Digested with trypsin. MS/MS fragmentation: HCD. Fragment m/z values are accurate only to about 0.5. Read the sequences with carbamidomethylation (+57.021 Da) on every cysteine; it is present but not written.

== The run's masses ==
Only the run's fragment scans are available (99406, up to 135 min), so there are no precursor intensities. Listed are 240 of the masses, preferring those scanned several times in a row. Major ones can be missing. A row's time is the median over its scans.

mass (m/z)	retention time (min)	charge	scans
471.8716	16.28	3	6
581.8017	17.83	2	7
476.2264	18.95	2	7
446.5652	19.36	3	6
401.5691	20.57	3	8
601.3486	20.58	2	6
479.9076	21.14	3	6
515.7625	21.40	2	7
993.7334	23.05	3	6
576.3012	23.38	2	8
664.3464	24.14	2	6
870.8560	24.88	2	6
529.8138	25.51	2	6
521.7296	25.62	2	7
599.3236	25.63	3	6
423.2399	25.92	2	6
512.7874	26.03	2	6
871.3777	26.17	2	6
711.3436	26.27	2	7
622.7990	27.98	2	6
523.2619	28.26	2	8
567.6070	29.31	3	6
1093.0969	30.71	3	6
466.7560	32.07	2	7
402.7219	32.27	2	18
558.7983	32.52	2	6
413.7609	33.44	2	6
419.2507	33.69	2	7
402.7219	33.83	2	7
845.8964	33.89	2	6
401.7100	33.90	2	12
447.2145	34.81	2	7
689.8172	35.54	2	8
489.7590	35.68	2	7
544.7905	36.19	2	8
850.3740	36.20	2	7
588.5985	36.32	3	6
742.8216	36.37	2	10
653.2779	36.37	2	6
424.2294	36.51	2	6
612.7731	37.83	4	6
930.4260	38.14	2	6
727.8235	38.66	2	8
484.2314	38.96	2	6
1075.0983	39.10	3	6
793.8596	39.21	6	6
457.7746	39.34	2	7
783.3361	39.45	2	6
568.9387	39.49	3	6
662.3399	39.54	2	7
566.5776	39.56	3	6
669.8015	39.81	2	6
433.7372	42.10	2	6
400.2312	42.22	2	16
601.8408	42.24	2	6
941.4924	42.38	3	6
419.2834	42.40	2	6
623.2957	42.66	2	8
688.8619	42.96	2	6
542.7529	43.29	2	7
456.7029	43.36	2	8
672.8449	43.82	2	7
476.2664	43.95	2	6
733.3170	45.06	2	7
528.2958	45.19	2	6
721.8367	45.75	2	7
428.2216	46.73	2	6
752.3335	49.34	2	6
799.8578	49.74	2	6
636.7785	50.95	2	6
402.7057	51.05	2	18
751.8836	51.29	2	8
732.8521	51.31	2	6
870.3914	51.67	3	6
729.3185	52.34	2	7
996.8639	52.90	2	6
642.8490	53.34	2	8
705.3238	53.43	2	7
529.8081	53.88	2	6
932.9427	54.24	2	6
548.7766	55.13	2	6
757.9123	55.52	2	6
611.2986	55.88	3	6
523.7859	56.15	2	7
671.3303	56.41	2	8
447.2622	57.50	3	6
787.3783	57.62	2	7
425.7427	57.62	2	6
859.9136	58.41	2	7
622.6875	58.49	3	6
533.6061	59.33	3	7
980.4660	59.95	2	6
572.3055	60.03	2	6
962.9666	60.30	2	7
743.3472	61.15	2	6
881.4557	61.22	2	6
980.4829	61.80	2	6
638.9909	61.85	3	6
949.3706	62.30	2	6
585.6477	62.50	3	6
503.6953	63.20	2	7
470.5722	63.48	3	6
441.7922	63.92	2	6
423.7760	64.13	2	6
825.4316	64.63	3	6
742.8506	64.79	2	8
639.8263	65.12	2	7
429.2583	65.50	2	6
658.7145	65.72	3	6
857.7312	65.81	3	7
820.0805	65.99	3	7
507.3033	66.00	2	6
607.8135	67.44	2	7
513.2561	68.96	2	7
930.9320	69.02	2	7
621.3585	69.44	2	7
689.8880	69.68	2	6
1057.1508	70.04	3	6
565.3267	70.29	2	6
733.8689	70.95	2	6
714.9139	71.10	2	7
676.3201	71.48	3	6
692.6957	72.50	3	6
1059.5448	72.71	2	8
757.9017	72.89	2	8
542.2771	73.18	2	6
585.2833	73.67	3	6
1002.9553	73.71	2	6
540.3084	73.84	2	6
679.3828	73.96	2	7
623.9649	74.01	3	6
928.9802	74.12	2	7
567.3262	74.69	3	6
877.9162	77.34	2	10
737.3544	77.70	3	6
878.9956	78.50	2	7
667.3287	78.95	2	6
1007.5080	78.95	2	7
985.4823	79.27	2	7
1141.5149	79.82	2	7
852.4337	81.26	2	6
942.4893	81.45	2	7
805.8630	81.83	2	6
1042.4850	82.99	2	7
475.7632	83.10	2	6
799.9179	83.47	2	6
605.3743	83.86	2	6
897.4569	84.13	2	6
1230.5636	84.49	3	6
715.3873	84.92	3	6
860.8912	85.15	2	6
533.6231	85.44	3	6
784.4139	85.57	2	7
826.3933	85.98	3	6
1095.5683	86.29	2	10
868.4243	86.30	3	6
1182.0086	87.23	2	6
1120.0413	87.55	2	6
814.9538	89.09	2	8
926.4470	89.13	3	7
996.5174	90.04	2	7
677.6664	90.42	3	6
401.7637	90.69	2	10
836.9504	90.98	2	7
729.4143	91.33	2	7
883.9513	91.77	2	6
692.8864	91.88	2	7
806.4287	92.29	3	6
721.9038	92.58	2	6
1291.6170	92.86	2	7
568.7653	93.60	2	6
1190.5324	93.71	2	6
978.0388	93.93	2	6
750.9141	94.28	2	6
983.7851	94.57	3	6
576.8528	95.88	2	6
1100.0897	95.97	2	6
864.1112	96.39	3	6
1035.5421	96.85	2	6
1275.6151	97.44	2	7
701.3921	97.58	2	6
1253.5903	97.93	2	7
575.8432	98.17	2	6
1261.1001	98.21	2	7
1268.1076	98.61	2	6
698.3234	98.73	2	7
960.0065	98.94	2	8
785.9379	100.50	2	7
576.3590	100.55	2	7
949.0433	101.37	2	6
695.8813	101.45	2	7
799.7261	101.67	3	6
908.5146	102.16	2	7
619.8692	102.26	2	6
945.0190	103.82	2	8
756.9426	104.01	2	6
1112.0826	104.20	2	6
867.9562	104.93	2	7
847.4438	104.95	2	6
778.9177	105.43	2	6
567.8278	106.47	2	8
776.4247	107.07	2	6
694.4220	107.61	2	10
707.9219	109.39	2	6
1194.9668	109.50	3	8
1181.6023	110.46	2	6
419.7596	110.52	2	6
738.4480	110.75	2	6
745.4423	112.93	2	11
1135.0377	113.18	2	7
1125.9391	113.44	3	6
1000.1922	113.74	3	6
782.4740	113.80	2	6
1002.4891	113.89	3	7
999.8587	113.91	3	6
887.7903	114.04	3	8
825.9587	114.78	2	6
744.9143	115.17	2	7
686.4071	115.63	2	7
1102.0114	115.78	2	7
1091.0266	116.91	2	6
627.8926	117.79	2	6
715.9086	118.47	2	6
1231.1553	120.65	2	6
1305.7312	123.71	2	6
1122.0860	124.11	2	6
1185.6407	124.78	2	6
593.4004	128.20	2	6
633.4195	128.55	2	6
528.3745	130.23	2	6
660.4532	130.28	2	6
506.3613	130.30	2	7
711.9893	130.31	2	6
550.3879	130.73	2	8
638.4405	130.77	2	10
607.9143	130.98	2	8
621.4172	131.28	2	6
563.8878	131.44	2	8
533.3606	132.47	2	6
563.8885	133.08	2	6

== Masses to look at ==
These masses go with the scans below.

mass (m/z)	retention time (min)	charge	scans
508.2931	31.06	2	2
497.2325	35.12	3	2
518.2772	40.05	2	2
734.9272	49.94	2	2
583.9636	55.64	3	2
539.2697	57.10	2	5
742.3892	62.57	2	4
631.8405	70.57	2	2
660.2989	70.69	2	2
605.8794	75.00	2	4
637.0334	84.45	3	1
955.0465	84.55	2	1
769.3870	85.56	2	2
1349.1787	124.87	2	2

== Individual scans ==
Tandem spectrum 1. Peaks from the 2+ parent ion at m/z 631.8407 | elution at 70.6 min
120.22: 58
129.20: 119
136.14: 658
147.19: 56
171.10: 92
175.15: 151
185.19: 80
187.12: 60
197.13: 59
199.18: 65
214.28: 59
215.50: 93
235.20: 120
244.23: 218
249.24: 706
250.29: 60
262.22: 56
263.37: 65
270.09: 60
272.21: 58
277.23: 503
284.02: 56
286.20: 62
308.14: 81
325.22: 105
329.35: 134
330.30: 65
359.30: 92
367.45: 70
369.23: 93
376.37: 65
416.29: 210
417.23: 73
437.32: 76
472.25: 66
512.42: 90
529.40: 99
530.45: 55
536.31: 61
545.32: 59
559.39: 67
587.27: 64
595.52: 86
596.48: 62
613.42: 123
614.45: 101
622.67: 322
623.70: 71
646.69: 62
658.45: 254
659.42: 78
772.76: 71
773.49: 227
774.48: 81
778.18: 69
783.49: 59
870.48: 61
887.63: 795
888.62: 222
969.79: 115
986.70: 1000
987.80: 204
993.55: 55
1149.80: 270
Likeliest peptide: IYVNDELGALR
Probability correct: 99%
Also possible: n/a
Ions assigned:
y9: 986.70
y8: 887.63
a2: 249.24
imm(Y): 136.14
b2: 277.23
precursor-H2O++: 622.67
y10: 1149.80
y6: 658.45
y7: 773.49
y8 isotope: 888.62
y4: 416.29
y9 isotope: 987.80
y1: 175.15
y5: 529.40
y3: 359.30
y5-NH3: 512.42
y7 isotope: 774.48
y6 isotope: 659.42
y4 isotope: 417.23
b4-H2O: 472.25
b3: 376.37
b5-H2O: 587.27
y8-NH3: 870.48

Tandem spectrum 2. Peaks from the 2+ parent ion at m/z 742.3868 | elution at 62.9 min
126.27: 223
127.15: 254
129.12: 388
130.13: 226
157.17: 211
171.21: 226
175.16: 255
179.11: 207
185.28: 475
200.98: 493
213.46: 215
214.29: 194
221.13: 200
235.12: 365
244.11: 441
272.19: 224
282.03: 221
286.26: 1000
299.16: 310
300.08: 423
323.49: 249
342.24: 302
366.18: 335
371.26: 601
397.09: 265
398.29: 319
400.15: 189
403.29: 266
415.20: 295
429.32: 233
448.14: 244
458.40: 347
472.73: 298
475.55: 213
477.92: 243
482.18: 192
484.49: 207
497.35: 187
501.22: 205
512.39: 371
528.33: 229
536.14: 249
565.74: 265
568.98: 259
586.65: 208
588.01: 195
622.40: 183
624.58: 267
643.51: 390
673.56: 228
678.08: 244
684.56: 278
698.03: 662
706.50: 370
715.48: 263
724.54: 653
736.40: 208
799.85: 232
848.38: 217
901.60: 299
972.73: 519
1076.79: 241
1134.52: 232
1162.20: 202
Likeliest peptide: no reliable match

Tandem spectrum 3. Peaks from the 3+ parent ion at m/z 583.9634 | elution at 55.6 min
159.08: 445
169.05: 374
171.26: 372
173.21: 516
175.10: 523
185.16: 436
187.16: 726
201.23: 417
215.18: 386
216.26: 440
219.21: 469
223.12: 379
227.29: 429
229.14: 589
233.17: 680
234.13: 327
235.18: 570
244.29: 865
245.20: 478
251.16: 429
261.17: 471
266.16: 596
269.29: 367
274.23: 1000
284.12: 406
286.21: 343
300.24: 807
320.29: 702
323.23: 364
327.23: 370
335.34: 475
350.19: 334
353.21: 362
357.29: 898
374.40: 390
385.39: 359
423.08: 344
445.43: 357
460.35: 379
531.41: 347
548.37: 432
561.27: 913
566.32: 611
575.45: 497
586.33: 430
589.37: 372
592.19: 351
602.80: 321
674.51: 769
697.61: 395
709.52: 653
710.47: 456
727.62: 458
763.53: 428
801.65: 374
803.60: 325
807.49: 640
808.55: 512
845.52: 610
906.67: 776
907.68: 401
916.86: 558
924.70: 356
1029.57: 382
Likeliest peptide: LDQPDHQLELTGEVR
Probability correct: 99%
Also possible: n/a
Ions assigned:
y2: 274.23
y5: 561.27
b3: 357.29
y6 or b12++: 674.51
b2: 229.14
y1: 175.10
a2: 201.23
y12++: 697.61
y4: 460.35
y7: 803.60

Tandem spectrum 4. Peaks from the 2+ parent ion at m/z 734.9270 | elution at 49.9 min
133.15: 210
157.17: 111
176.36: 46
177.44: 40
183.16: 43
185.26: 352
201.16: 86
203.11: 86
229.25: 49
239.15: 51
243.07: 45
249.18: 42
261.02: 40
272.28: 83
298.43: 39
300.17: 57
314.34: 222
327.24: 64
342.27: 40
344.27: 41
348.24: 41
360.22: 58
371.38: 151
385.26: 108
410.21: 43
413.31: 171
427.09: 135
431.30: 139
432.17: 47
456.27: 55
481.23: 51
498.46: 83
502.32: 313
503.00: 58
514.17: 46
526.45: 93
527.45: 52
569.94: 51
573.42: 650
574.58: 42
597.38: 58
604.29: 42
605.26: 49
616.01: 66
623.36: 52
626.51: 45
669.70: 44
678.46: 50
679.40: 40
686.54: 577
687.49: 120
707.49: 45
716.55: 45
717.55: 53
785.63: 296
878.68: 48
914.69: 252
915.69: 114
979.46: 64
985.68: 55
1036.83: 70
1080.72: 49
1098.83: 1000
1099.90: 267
Likeliest peptide: LKELGDKVTNPVR
Probability correct: 45%
Also possible: n/a
Ions assigned:
y10: 1098.83
y10 isotope: 1099.90
b3 or y3: 371.38
y1-H2O: 157.17
y9: 985.68

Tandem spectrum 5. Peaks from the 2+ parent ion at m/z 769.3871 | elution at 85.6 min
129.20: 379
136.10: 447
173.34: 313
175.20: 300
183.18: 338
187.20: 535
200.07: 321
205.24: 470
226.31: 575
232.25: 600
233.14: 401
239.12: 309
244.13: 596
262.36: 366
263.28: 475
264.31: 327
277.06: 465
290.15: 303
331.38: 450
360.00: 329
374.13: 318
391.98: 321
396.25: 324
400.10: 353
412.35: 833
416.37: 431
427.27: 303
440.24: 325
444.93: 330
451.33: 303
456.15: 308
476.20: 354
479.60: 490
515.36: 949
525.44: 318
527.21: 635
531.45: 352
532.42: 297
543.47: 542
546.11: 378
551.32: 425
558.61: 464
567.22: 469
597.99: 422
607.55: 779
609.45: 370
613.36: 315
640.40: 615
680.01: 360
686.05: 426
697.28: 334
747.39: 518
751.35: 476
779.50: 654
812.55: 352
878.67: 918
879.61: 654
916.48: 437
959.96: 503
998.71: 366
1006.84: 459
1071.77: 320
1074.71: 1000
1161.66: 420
Likeliest peptide: TMGELQVGDYVIGR
Probability correct: 99%
Also possible: n/a
Ions assigned:
y8: 878.67
y5: 607.55
y7: 779.50
y8 isotope: 879.61
y2: 232.25
a2: 205.24
y9: 1006.84
imm(Y): 136.10
a3: 262.36
b3: 290.15
y1: 175.20

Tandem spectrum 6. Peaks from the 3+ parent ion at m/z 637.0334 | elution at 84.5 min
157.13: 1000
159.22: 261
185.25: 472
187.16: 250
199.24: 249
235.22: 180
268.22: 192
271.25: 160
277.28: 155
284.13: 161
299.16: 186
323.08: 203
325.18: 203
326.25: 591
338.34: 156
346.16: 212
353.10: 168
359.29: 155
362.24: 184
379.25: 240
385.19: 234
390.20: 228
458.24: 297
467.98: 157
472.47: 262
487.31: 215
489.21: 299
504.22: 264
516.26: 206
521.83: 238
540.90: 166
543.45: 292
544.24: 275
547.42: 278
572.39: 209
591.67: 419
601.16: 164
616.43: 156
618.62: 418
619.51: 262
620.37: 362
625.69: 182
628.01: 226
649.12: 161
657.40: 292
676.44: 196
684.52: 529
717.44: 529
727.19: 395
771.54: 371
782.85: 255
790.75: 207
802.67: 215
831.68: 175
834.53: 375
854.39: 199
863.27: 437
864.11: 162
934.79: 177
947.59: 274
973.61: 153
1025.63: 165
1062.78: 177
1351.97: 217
Likeliest peptide: ALGSQTTSTQHILLGIIR
Probability correct: 99%
Also possible: n/a
Ions assigned:
a2 or y1-H2O: 157.13
y6: 684.52
b14-H2O++: 717.44
b2: 185.25
y16++: 863.27
y13++: 727.19
y15++: 834.53
y4: 458.24
y12: 1351.97
b16-H2O++: 802.67
y12++: 676.44
y8: 934.79
y9: 1062.78
y2-NH3: 271.25
y8++: 467.98

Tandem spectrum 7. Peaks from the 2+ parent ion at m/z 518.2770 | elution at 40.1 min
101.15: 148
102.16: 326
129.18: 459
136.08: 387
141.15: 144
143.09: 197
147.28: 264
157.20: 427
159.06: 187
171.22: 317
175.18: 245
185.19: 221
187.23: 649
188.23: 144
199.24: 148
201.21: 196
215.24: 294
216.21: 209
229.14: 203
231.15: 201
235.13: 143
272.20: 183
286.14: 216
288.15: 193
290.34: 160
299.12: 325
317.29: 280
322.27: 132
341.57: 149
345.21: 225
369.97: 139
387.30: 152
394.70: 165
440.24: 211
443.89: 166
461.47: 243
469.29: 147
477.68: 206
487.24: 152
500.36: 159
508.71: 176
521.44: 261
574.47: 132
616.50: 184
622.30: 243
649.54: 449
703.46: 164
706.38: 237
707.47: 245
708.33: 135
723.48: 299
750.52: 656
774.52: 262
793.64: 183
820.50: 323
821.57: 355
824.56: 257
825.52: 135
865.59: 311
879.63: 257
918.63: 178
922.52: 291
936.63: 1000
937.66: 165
Likeliest peptide: VGETGAGFAVK
Probability correct: 99%
Also possible: n/a
Ions assigned:
y10: 936.63
y8: 750.52
a2 or y1-H2O: 129.18
y7: 649.54
b2: 157.20
y3: 317.29
y1: 147.28
y5: 521.44
y9: 879.63
b3: 286.14
y10-H2O: 918.63
y10 isotope: 937.66
b4: 387.30

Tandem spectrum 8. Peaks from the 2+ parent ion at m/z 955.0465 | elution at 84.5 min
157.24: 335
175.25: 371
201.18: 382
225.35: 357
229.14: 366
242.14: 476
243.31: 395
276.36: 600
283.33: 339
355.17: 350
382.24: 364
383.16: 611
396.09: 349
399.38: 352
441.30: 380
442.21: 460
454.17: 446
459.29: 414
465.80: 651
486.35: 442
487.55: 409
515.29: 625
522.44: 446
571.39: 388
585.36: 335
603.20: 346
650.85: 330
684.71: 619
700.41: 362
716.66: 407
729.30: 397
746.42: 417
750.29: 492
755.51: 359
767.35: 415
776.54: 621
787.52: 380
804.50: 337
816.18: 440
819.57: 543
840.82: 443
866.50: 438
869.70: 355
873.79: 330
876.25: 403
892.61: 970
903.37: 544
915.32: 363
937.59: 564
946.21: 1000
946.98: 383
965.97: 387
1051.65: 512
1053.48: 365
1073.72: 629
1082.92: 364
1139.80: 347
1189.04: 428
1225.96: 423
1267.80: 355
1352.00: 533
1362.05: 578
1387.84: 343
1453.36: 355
Likeliest peptide: ALGSQTTSTQHILLGIIR
Probability correct: 90%
Also possible: n/a
Ions assigned:
precursor-H2O++: 946.21
y6: 684.71
y12: 1352.00
b3: 242.14
b12: 1225.96
b8: 746.42
y5: 571.39
y1: 175.25
a2 or y1-H2O: 157.24

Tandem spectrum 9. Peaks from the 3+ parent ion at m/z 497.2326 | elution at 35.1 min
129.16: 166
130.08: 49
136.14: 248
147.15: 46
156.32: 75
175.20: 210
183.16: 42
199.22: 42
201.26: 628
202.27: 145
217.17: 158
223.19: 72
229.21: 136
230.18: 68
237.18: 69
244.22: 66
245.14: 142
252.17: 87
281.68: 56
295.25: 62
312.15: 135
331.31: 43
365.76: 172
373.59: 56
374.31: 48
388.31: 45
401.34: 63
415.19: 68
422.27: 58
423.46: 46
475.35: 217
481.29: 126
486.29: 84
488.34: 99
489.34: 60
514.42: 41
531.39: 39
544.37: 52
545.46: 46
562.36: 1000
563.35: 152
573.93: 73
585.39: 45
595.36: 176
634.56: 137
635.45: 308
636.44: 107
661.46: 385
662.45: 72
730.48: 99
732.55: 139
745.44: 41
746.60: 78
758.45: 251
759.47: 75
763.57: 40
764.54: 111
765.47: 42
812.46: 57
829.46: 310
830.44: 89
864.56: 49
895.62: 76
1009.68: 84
Likeliest peptide: DEVHNYAVSYHR
Probability correct: 99%
Also possible: n/a
Ions assigned:
y4: 562.36
y5: 661.46
b7: 829.46
b6: 758.45
imm(Y): 136.14
y3: 475.35
y1: 175.20
b5: 595.36
a2: 217.17
y4 isotope: 563.35
b2: 245.14
y6: 732.55
y2: 312.15
b4: 481.29
b7 isotope: 830.44
y8: 1009.68
y7: 895.62
b6 isotope: 759.47
y9++: 573.93
y5 isotope: 662.45
b7++: 415.19
y2-NH3: 295.25
b7-NH3: 812.46
y4-H2O: 544.37

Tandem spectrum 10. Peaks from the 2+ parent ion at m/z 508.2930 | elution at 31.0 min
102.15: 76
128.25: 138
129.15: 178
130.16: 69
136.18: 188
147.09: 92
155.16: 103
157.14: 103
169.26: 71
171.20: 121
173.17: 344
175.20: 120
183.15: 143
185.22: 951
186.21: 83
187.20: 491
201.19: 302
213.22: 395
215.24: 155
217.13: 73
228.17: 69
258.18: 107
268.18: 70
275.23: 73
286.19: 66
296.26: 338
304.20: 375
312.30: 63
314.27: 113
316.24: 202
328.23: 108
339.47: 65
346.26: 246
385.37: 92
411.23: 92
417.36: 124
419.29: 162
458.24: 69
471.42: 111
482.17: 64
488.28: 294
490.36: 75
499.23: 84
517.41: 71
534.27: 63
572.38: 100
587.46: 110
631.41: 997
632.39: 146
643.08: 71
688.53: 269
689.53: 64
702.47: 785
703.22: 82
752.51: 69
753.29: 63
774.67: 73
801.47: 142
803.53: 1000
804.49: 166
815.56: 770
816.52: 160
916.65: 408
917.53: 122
Likeliest peptide: VLDTVAAAQK
Probability correct: 99%
Also possible: n/a
Ions assigned:
y8: 803.53
a2: 185.22
y9: 916.65
b2: 213.22
y5: 488.28
y7: 688.53
y3: 346.26
y1-H2O: 129.15
y8 isotope: 804.49
y4: 417.36
y9 isotope: 917.53
y6: 587.46
b3: 328.23
y2-NH3: 258.18
b4-H2O: 411.23
y1: 147.09
precursor-H2O++: 499.23
y2: 275.23
y7 isotope: 689.53

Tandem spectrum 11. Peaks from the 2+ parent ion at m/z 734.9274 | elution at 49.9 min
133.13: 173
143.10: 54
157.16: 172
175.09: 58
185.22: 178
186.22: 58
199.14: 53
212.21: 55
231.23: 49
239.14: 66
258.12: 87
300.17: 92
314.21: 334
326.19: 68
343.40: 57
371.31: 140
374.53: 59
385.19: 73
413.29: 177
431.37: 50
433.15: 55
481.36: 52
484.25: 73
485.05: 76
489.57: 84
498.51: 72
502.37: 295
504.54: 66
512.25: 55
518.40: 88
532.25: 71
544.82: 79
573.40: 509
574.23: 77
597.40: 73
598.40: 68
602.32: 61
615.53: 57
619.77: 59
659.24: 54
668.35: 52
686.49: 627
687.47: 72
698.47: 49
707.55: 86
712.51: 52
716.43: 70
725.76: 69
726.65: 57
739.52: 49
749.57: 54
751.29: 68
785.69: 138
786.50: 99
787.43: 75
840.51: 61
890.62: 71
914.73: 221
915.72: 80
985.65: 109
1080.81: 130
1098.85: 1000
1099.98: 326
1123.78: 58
Likeliest peptide: LKELGDKVTNPVR
Probability correct: 95%
Also possible: n/a
Ions assigned:
y10: 1098.85
y10 isotope: 1099.98
y1-H2O: 157.16
y3 or b3: 371.31
b10-H2O or y10-H2O: 1080.81
y9: 985.65
y1: 175.09

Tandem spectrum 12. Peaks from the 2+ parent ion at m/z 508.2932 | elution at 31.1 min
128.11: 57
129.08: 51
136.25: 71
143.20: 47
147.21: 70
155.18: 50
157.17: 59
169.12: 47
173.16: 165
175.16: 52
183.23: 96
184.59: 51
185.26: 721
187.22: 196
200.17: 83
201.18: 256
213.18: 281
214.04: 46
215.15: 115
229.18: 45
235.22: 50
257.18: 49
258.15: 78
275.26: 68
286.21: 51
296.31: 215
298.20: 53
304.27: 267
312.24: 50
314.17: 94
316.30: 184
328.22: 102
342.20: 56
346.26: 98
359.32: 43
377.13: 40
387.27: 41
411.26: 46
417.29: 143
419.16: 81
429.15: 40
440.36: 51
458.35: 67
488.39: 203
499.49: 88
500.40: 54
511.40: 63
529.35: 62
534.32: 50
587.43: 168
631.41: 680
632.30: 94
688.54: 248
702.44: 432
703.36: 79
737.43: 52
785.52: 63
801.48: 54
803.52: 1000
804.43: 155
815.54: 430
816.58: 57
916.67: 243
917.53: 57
The same precursor as scan 10 and at about the same time. Recurring here: that scan's y2, y3, y4, y5, y6, y7, y8 and y9.
Likeliest peptide: VLDTVAAAQK
Probability correct: 99%
Also possible: n/a
Ions assigned:
y8: 803.52
a2: 185.26
b2: 213.18
y7: 688.54
y9: 916.67
y5: 488.39
y6: 587.43
y8 isotope: 804.43
y4: 417.29
b3: 328.22
y3: 346.26
precursor-H2O++: 499.49
y2-NH3: 258.15
y1: 147.21
y2: 275.26
y8-H2O: 785.52
y9 isotope: 917.53
y2-H2O: 257.18
b4-H2O: 411.26

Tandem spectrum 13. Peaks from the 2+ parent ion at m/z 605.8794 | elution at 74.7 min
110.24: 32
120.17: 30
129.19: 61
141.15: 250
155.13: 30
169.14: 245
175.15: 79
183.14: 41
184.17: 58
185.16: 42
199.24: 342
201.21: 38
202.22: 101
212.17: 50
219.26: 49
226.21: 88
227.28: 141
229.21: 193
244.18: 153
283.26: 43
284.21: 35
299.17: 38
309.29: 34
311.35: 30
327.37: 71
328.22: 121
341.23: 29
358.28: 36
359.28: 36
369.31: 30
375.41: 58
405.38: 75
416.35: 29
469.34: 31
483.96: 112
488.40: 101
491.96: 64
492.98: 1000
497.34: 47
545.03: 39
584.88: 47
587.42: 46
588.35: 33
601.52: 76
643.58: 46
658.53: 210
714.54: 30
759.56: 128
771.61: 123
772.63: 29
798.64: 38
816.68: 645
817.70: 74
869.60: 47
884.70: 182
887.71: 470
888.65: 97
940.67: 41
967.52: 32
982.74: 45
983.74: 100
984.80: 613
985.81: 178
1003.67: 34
Likeliest peptide: LIPAGTGLLTVR
Probability correct: 99%
Also possible: n/a
Ions assigned:
y10++: 492.98
y8: 816.68
y10: 984.80
y9: 887.71
a2: 199.24
y6: 658.53
y10 isotope: 985.81
b2: 227.28
y7: 759.56
y10-H2O++: 483.96
y4: 488.40
y9 isotope: 888.65
y1: 175.15
y5: 601.52
y8 isotope: 817.70
y3: 375.41
y9-H2O: 869.60
y8-H2O: 798.64
y3-NH3: 358.28

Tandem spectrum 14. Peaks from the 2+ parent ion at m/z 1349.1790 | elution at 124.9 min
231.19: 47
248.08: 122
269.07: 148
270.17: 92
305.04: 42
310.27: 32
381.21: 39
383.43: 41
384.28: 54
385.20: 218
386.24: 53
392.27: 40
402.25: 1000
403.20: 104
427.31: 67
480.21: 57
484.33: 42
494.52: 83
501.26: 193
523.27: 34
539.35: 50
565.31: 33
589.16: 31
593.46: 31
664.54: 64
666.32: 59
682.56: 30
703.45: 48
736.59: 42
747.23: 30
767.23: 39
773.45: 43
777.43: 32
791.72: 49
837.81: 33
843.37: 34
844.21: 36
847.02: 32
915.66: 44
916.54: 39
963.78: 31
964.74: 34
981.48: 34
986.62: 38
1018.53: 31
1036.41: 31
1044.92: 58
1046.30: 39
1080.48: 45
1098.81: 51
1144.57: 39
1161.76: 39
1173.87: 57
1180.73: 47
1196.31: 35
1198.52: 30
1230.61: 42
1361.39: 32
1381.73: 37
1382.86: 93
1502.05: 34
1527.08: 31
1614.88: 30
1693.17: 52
Likeliest peptide: LGIPVIALADTDSDPDVIDYIVPGND
Probability correct: 90%
Also possible: n/a
Ions assigned:
y4: 402.25
y4-NH3: 385.20
y5: 501.26
y2: 248.08
y4 isotope: 403.20
y9-H2O++: 494.52
b7: 664.54
b5: 480.21
y4-H2O: 384.28
y4-NH3 isotope: 386.24
y2-NH3: 231.19
y3: 305.04
y5-NH3: 484.33
b12-H2O: 1161.76
b4: 381.21
b14: 1381.73
b6: 593.46
b10: 963.78

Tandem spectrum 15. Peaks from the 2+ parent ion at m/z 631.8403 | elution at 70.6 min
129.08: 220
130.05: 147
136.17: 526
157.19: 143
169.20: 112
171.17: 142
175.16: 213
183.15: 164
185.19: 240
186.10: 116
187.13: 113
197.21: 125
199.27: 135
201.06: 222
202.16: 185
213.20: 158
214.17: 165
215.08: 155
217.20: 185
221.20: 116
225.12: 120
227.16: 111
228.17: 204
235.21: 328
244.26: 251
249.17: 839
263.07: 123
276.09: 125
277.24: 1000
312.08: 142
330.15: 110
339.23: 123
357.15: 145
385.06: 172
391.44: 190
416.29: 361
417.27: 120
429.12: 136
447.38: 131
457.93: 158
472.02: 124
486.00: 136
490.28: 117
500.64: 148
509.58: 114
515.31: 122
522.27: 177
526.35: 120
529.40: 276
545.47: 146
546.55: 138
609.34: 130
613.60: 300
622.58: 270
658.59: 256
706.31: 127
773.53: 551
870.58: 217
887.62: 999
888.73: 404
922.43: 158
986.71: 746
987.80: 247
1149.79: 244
The same precursor as scan 1 and at about the same time. Shared peaks include scan 1's y1, y4, y5, y6, y7, y8, y9 and y10.
Likeliest peptide: IYVNDELGALR
Probability correct: 99%
Also possible: n/a
Ions assigned:
b2: 277.24
y8: 887.62
a2: 249.17
y9: 986.71
y7: 773.53
imm(Y): 136.17
y8 isotope: 888.73
y4: 416.29
y5: 529.40
y6: 658.59
y9 isotope: 987.80
y10: 1149.79
y8-NH3: 870.58
y1: 175.16
y1-H2O: 157.19
y4 isotope: 417.27
b4: 490.28

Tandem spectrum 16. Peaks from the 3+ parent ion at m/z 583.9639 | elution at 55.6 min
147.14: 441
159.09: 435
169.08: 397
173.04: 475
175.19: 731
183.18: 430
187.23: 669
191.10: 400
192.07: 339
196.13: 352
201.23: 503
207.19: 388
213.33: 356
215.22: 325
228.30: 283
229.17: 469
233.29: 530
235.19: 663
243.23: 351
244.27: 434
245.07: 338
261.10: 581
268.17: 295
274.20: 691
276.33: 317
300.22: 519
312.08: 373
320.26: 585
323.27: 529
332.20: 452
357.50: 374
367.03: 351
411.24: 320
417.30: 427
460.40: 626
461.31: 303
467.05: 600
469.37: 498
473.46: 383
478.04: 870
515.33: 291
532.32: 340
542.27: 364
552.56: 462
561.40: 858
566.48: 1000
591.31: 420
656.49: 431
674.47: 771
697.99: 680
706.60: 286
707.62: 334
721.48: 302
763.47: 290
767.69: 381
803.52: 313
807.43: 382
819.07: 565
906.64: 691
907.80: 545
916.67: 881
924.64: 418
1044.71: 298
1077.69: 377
Same precursor as scan 3 and at about the same time. The peaks in common include that scan's b2, y1, y2, y4, y5 and y7.
Likeliest peptide: LDQPDHQLELTGEVR
Probability correct: 99%
Also possible: n/a
Ions assigned:
y8: 916.67
y5: 561.40
y6: 674.47
y1: 175.19
y2: 274.20
y4: 460.40
y14++: 819.07
a2: 201.23
b2: 229.17
y10++: 591.31
y7: 803.52
y9: 1044.71

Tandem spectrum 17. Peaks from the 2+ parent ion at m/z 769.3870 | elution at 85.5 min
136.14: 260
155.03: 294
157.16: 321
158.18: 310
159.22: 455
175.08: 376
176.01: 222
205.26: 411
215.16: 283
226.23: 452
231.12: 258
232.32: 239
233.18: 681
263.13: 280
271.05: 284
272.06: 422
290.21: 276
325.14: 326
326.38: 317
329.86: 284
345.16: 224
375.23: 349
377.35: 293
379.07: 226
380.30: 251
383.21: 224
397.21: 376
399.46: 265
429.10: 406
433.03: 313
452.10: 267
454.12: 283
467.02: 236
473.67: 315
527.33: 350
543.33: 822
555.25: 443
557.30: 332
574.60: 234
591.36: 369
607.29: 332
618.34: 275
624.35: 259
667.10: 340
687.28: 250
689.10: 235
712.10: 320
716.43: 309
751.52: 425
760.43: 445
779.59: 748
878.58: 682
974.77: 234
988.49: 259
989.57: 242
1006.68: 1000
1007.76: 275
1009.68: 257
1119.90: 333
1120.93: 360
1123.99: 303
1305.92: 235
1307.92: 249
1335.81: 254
Same precursor as scan 5 and at about the same time. Shared peaks include that scan's b3, y1, y5, y7, y8 and y9.
Likeliest peptide: TMGELQVGDYVIGR
Probability correct: 99%
Also possible: n/a
Ions assigned:
y9: 1006.68
y7: 779.59
y8: 878.58
b2: 233.18
precursor-H2O++: 760.43
a2: 205.26
y1: 175.08
y10: 1119.90
y5: 607.29
y1-H2O: 157.16
b2-H2O or y2-NH3: 215.16
b3: 290.21
y9 isotope: 1007.76
imm(Y): 136.14
a13: 1335.81
y12: 1305.92
y3: 345.16

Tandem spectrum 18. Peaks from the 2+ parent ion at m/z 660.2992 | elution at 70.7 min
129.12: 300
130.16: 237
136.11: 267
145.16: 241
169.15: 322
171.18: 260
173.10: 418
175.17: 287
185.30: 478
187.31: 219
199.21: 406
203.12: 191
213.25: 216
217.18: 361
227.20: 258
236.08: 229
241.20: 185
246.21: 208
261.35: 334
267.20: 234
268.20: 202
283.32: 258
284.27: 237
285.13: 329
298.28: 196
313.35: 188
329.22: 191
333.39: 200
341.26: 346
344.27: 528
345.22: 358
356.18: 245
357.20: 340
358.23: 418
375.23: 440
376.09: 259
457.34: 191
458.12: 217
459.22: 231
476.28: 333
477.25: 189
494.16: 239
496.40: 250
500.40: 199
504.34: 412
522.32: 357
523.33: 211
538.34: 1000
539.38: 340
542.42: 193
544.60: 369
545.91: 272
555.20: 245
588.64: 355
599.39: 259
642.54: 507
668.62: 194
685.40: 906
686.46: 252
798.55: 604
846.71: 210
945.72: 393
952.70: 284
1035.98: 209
Likeliest peptide: GDSDFIFYNNK
Probability correct: 99%
Also possible: n/a
Ions assigned:
y4: 538.34
y5: 685.40
y6: 798.55
b4 or y3: 375.23
b2: 173.10
y7: 945.72
b5: 522.32
b4-H2O or y3-H2O: 357.20
y4 isotope: 539.38
y2: 261.35
y1-H2O: 129.12
imm(Y): 136.11
y5 isotope: 686.46
a2: 145.16

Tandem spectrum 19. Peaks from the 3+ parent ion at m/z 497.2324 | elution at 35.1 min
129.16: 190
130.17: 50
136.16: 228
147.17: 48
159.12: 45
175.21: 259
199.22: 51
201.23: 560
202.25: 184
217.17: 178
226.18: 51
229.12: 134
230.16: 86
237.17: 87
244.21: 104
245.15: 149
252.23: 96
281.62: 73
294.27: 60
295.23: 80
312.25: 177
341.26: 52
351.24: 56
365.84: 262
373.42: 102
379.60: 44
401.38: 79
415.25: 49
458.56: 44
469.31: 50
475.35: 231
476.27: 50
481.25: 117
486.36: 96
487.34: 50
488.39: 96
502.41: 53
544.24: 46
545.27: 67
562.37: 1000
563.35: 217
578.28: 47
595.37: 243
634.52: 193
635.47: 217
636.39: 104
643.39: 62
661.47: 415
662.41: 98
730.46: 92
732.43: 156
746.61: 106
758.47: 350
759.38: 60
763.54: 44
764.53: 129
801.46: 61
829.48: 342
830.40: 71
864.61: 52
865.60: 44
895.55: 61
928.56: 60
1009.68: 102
The same precursor as scan 9 and at about the same time. Shared peaks include scan 9's y1, y2, y3, y4, y5, y6, y7 and y8.
Likeliest peptide: DEVHNYAVSYHR
Probability correct: 99%
Also possible: n/a
Ions assigned:
y4: 562.37
y5: 661.47
b6: 758.47
b7: 829.48
y1: 175.21
b5: 595.37
y3: 475.35
imm(Y): 136.16
y4 isotope: 563.35
a2: 217.17
y2: 312.25
y6: 732.43
b2: 245.15
b4: 481.25
y8: 1009.68
y5 isotope: 662.41
y2-NH3: 295.23
b7 isotope: 830.40
y5-H2O: 643.39
y7: 895.55
b8: 928.56
y2-H2O: 294.27
b6 isotope: 759.38
y3 isotope: 476.27
b7++: 415.25
b5-NH3: 578.28

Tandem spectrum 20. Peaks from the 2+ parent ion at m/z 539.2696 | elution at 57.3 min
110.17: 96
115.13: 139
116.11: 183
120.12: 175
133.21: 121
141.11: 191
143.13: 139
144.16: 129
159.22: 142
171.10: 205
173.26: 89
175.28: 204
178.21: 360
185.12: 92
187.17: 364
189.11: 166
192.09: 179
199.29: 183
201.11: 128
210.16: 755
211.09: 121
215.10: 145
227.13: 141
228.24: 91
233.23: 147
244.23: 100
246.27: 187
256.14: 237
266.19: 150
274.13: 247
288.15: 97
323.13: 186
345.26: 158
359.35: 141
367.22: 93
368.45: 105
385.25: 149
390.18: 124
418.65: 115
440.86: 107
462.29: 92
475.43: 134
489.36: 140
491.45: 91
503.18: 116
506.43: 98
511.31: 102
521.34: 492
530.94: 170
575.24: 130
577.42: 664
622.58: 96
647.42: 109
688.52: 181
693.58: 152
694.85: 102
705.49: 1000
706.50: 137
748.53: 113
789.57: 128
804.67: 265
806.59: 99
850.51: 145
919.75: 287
Likeliest peptide: no peptide assigned

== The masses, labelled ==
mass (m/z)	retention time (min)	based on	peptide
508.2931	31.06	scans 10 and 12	VLDTVAAAQK
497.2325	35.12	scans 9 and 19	DEVHNYAVSYHR
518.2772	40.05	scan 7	VGETGAGFAVK
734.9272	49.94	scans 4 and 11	LKELGDKVTNPVR
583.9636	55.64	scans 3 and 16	LDQPDHQLELTGEVR
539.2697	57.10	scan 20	no label
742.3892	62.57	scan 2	no label
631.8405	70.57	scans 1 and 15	IYVNDELGALR
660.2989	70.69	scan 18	GDSDFIFYNNK
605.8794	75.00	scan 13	LIPAGTGLLTVR
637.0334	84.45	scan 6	ALGSQTTSTQHILLGIIR
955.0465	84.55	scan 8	ALGSQTTSTQHILLGIIR
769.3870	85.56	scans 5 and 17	TMGELQVGDYVIGR
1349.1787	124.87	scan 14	LGIPVIALADTDSDPDVIDYIVPGND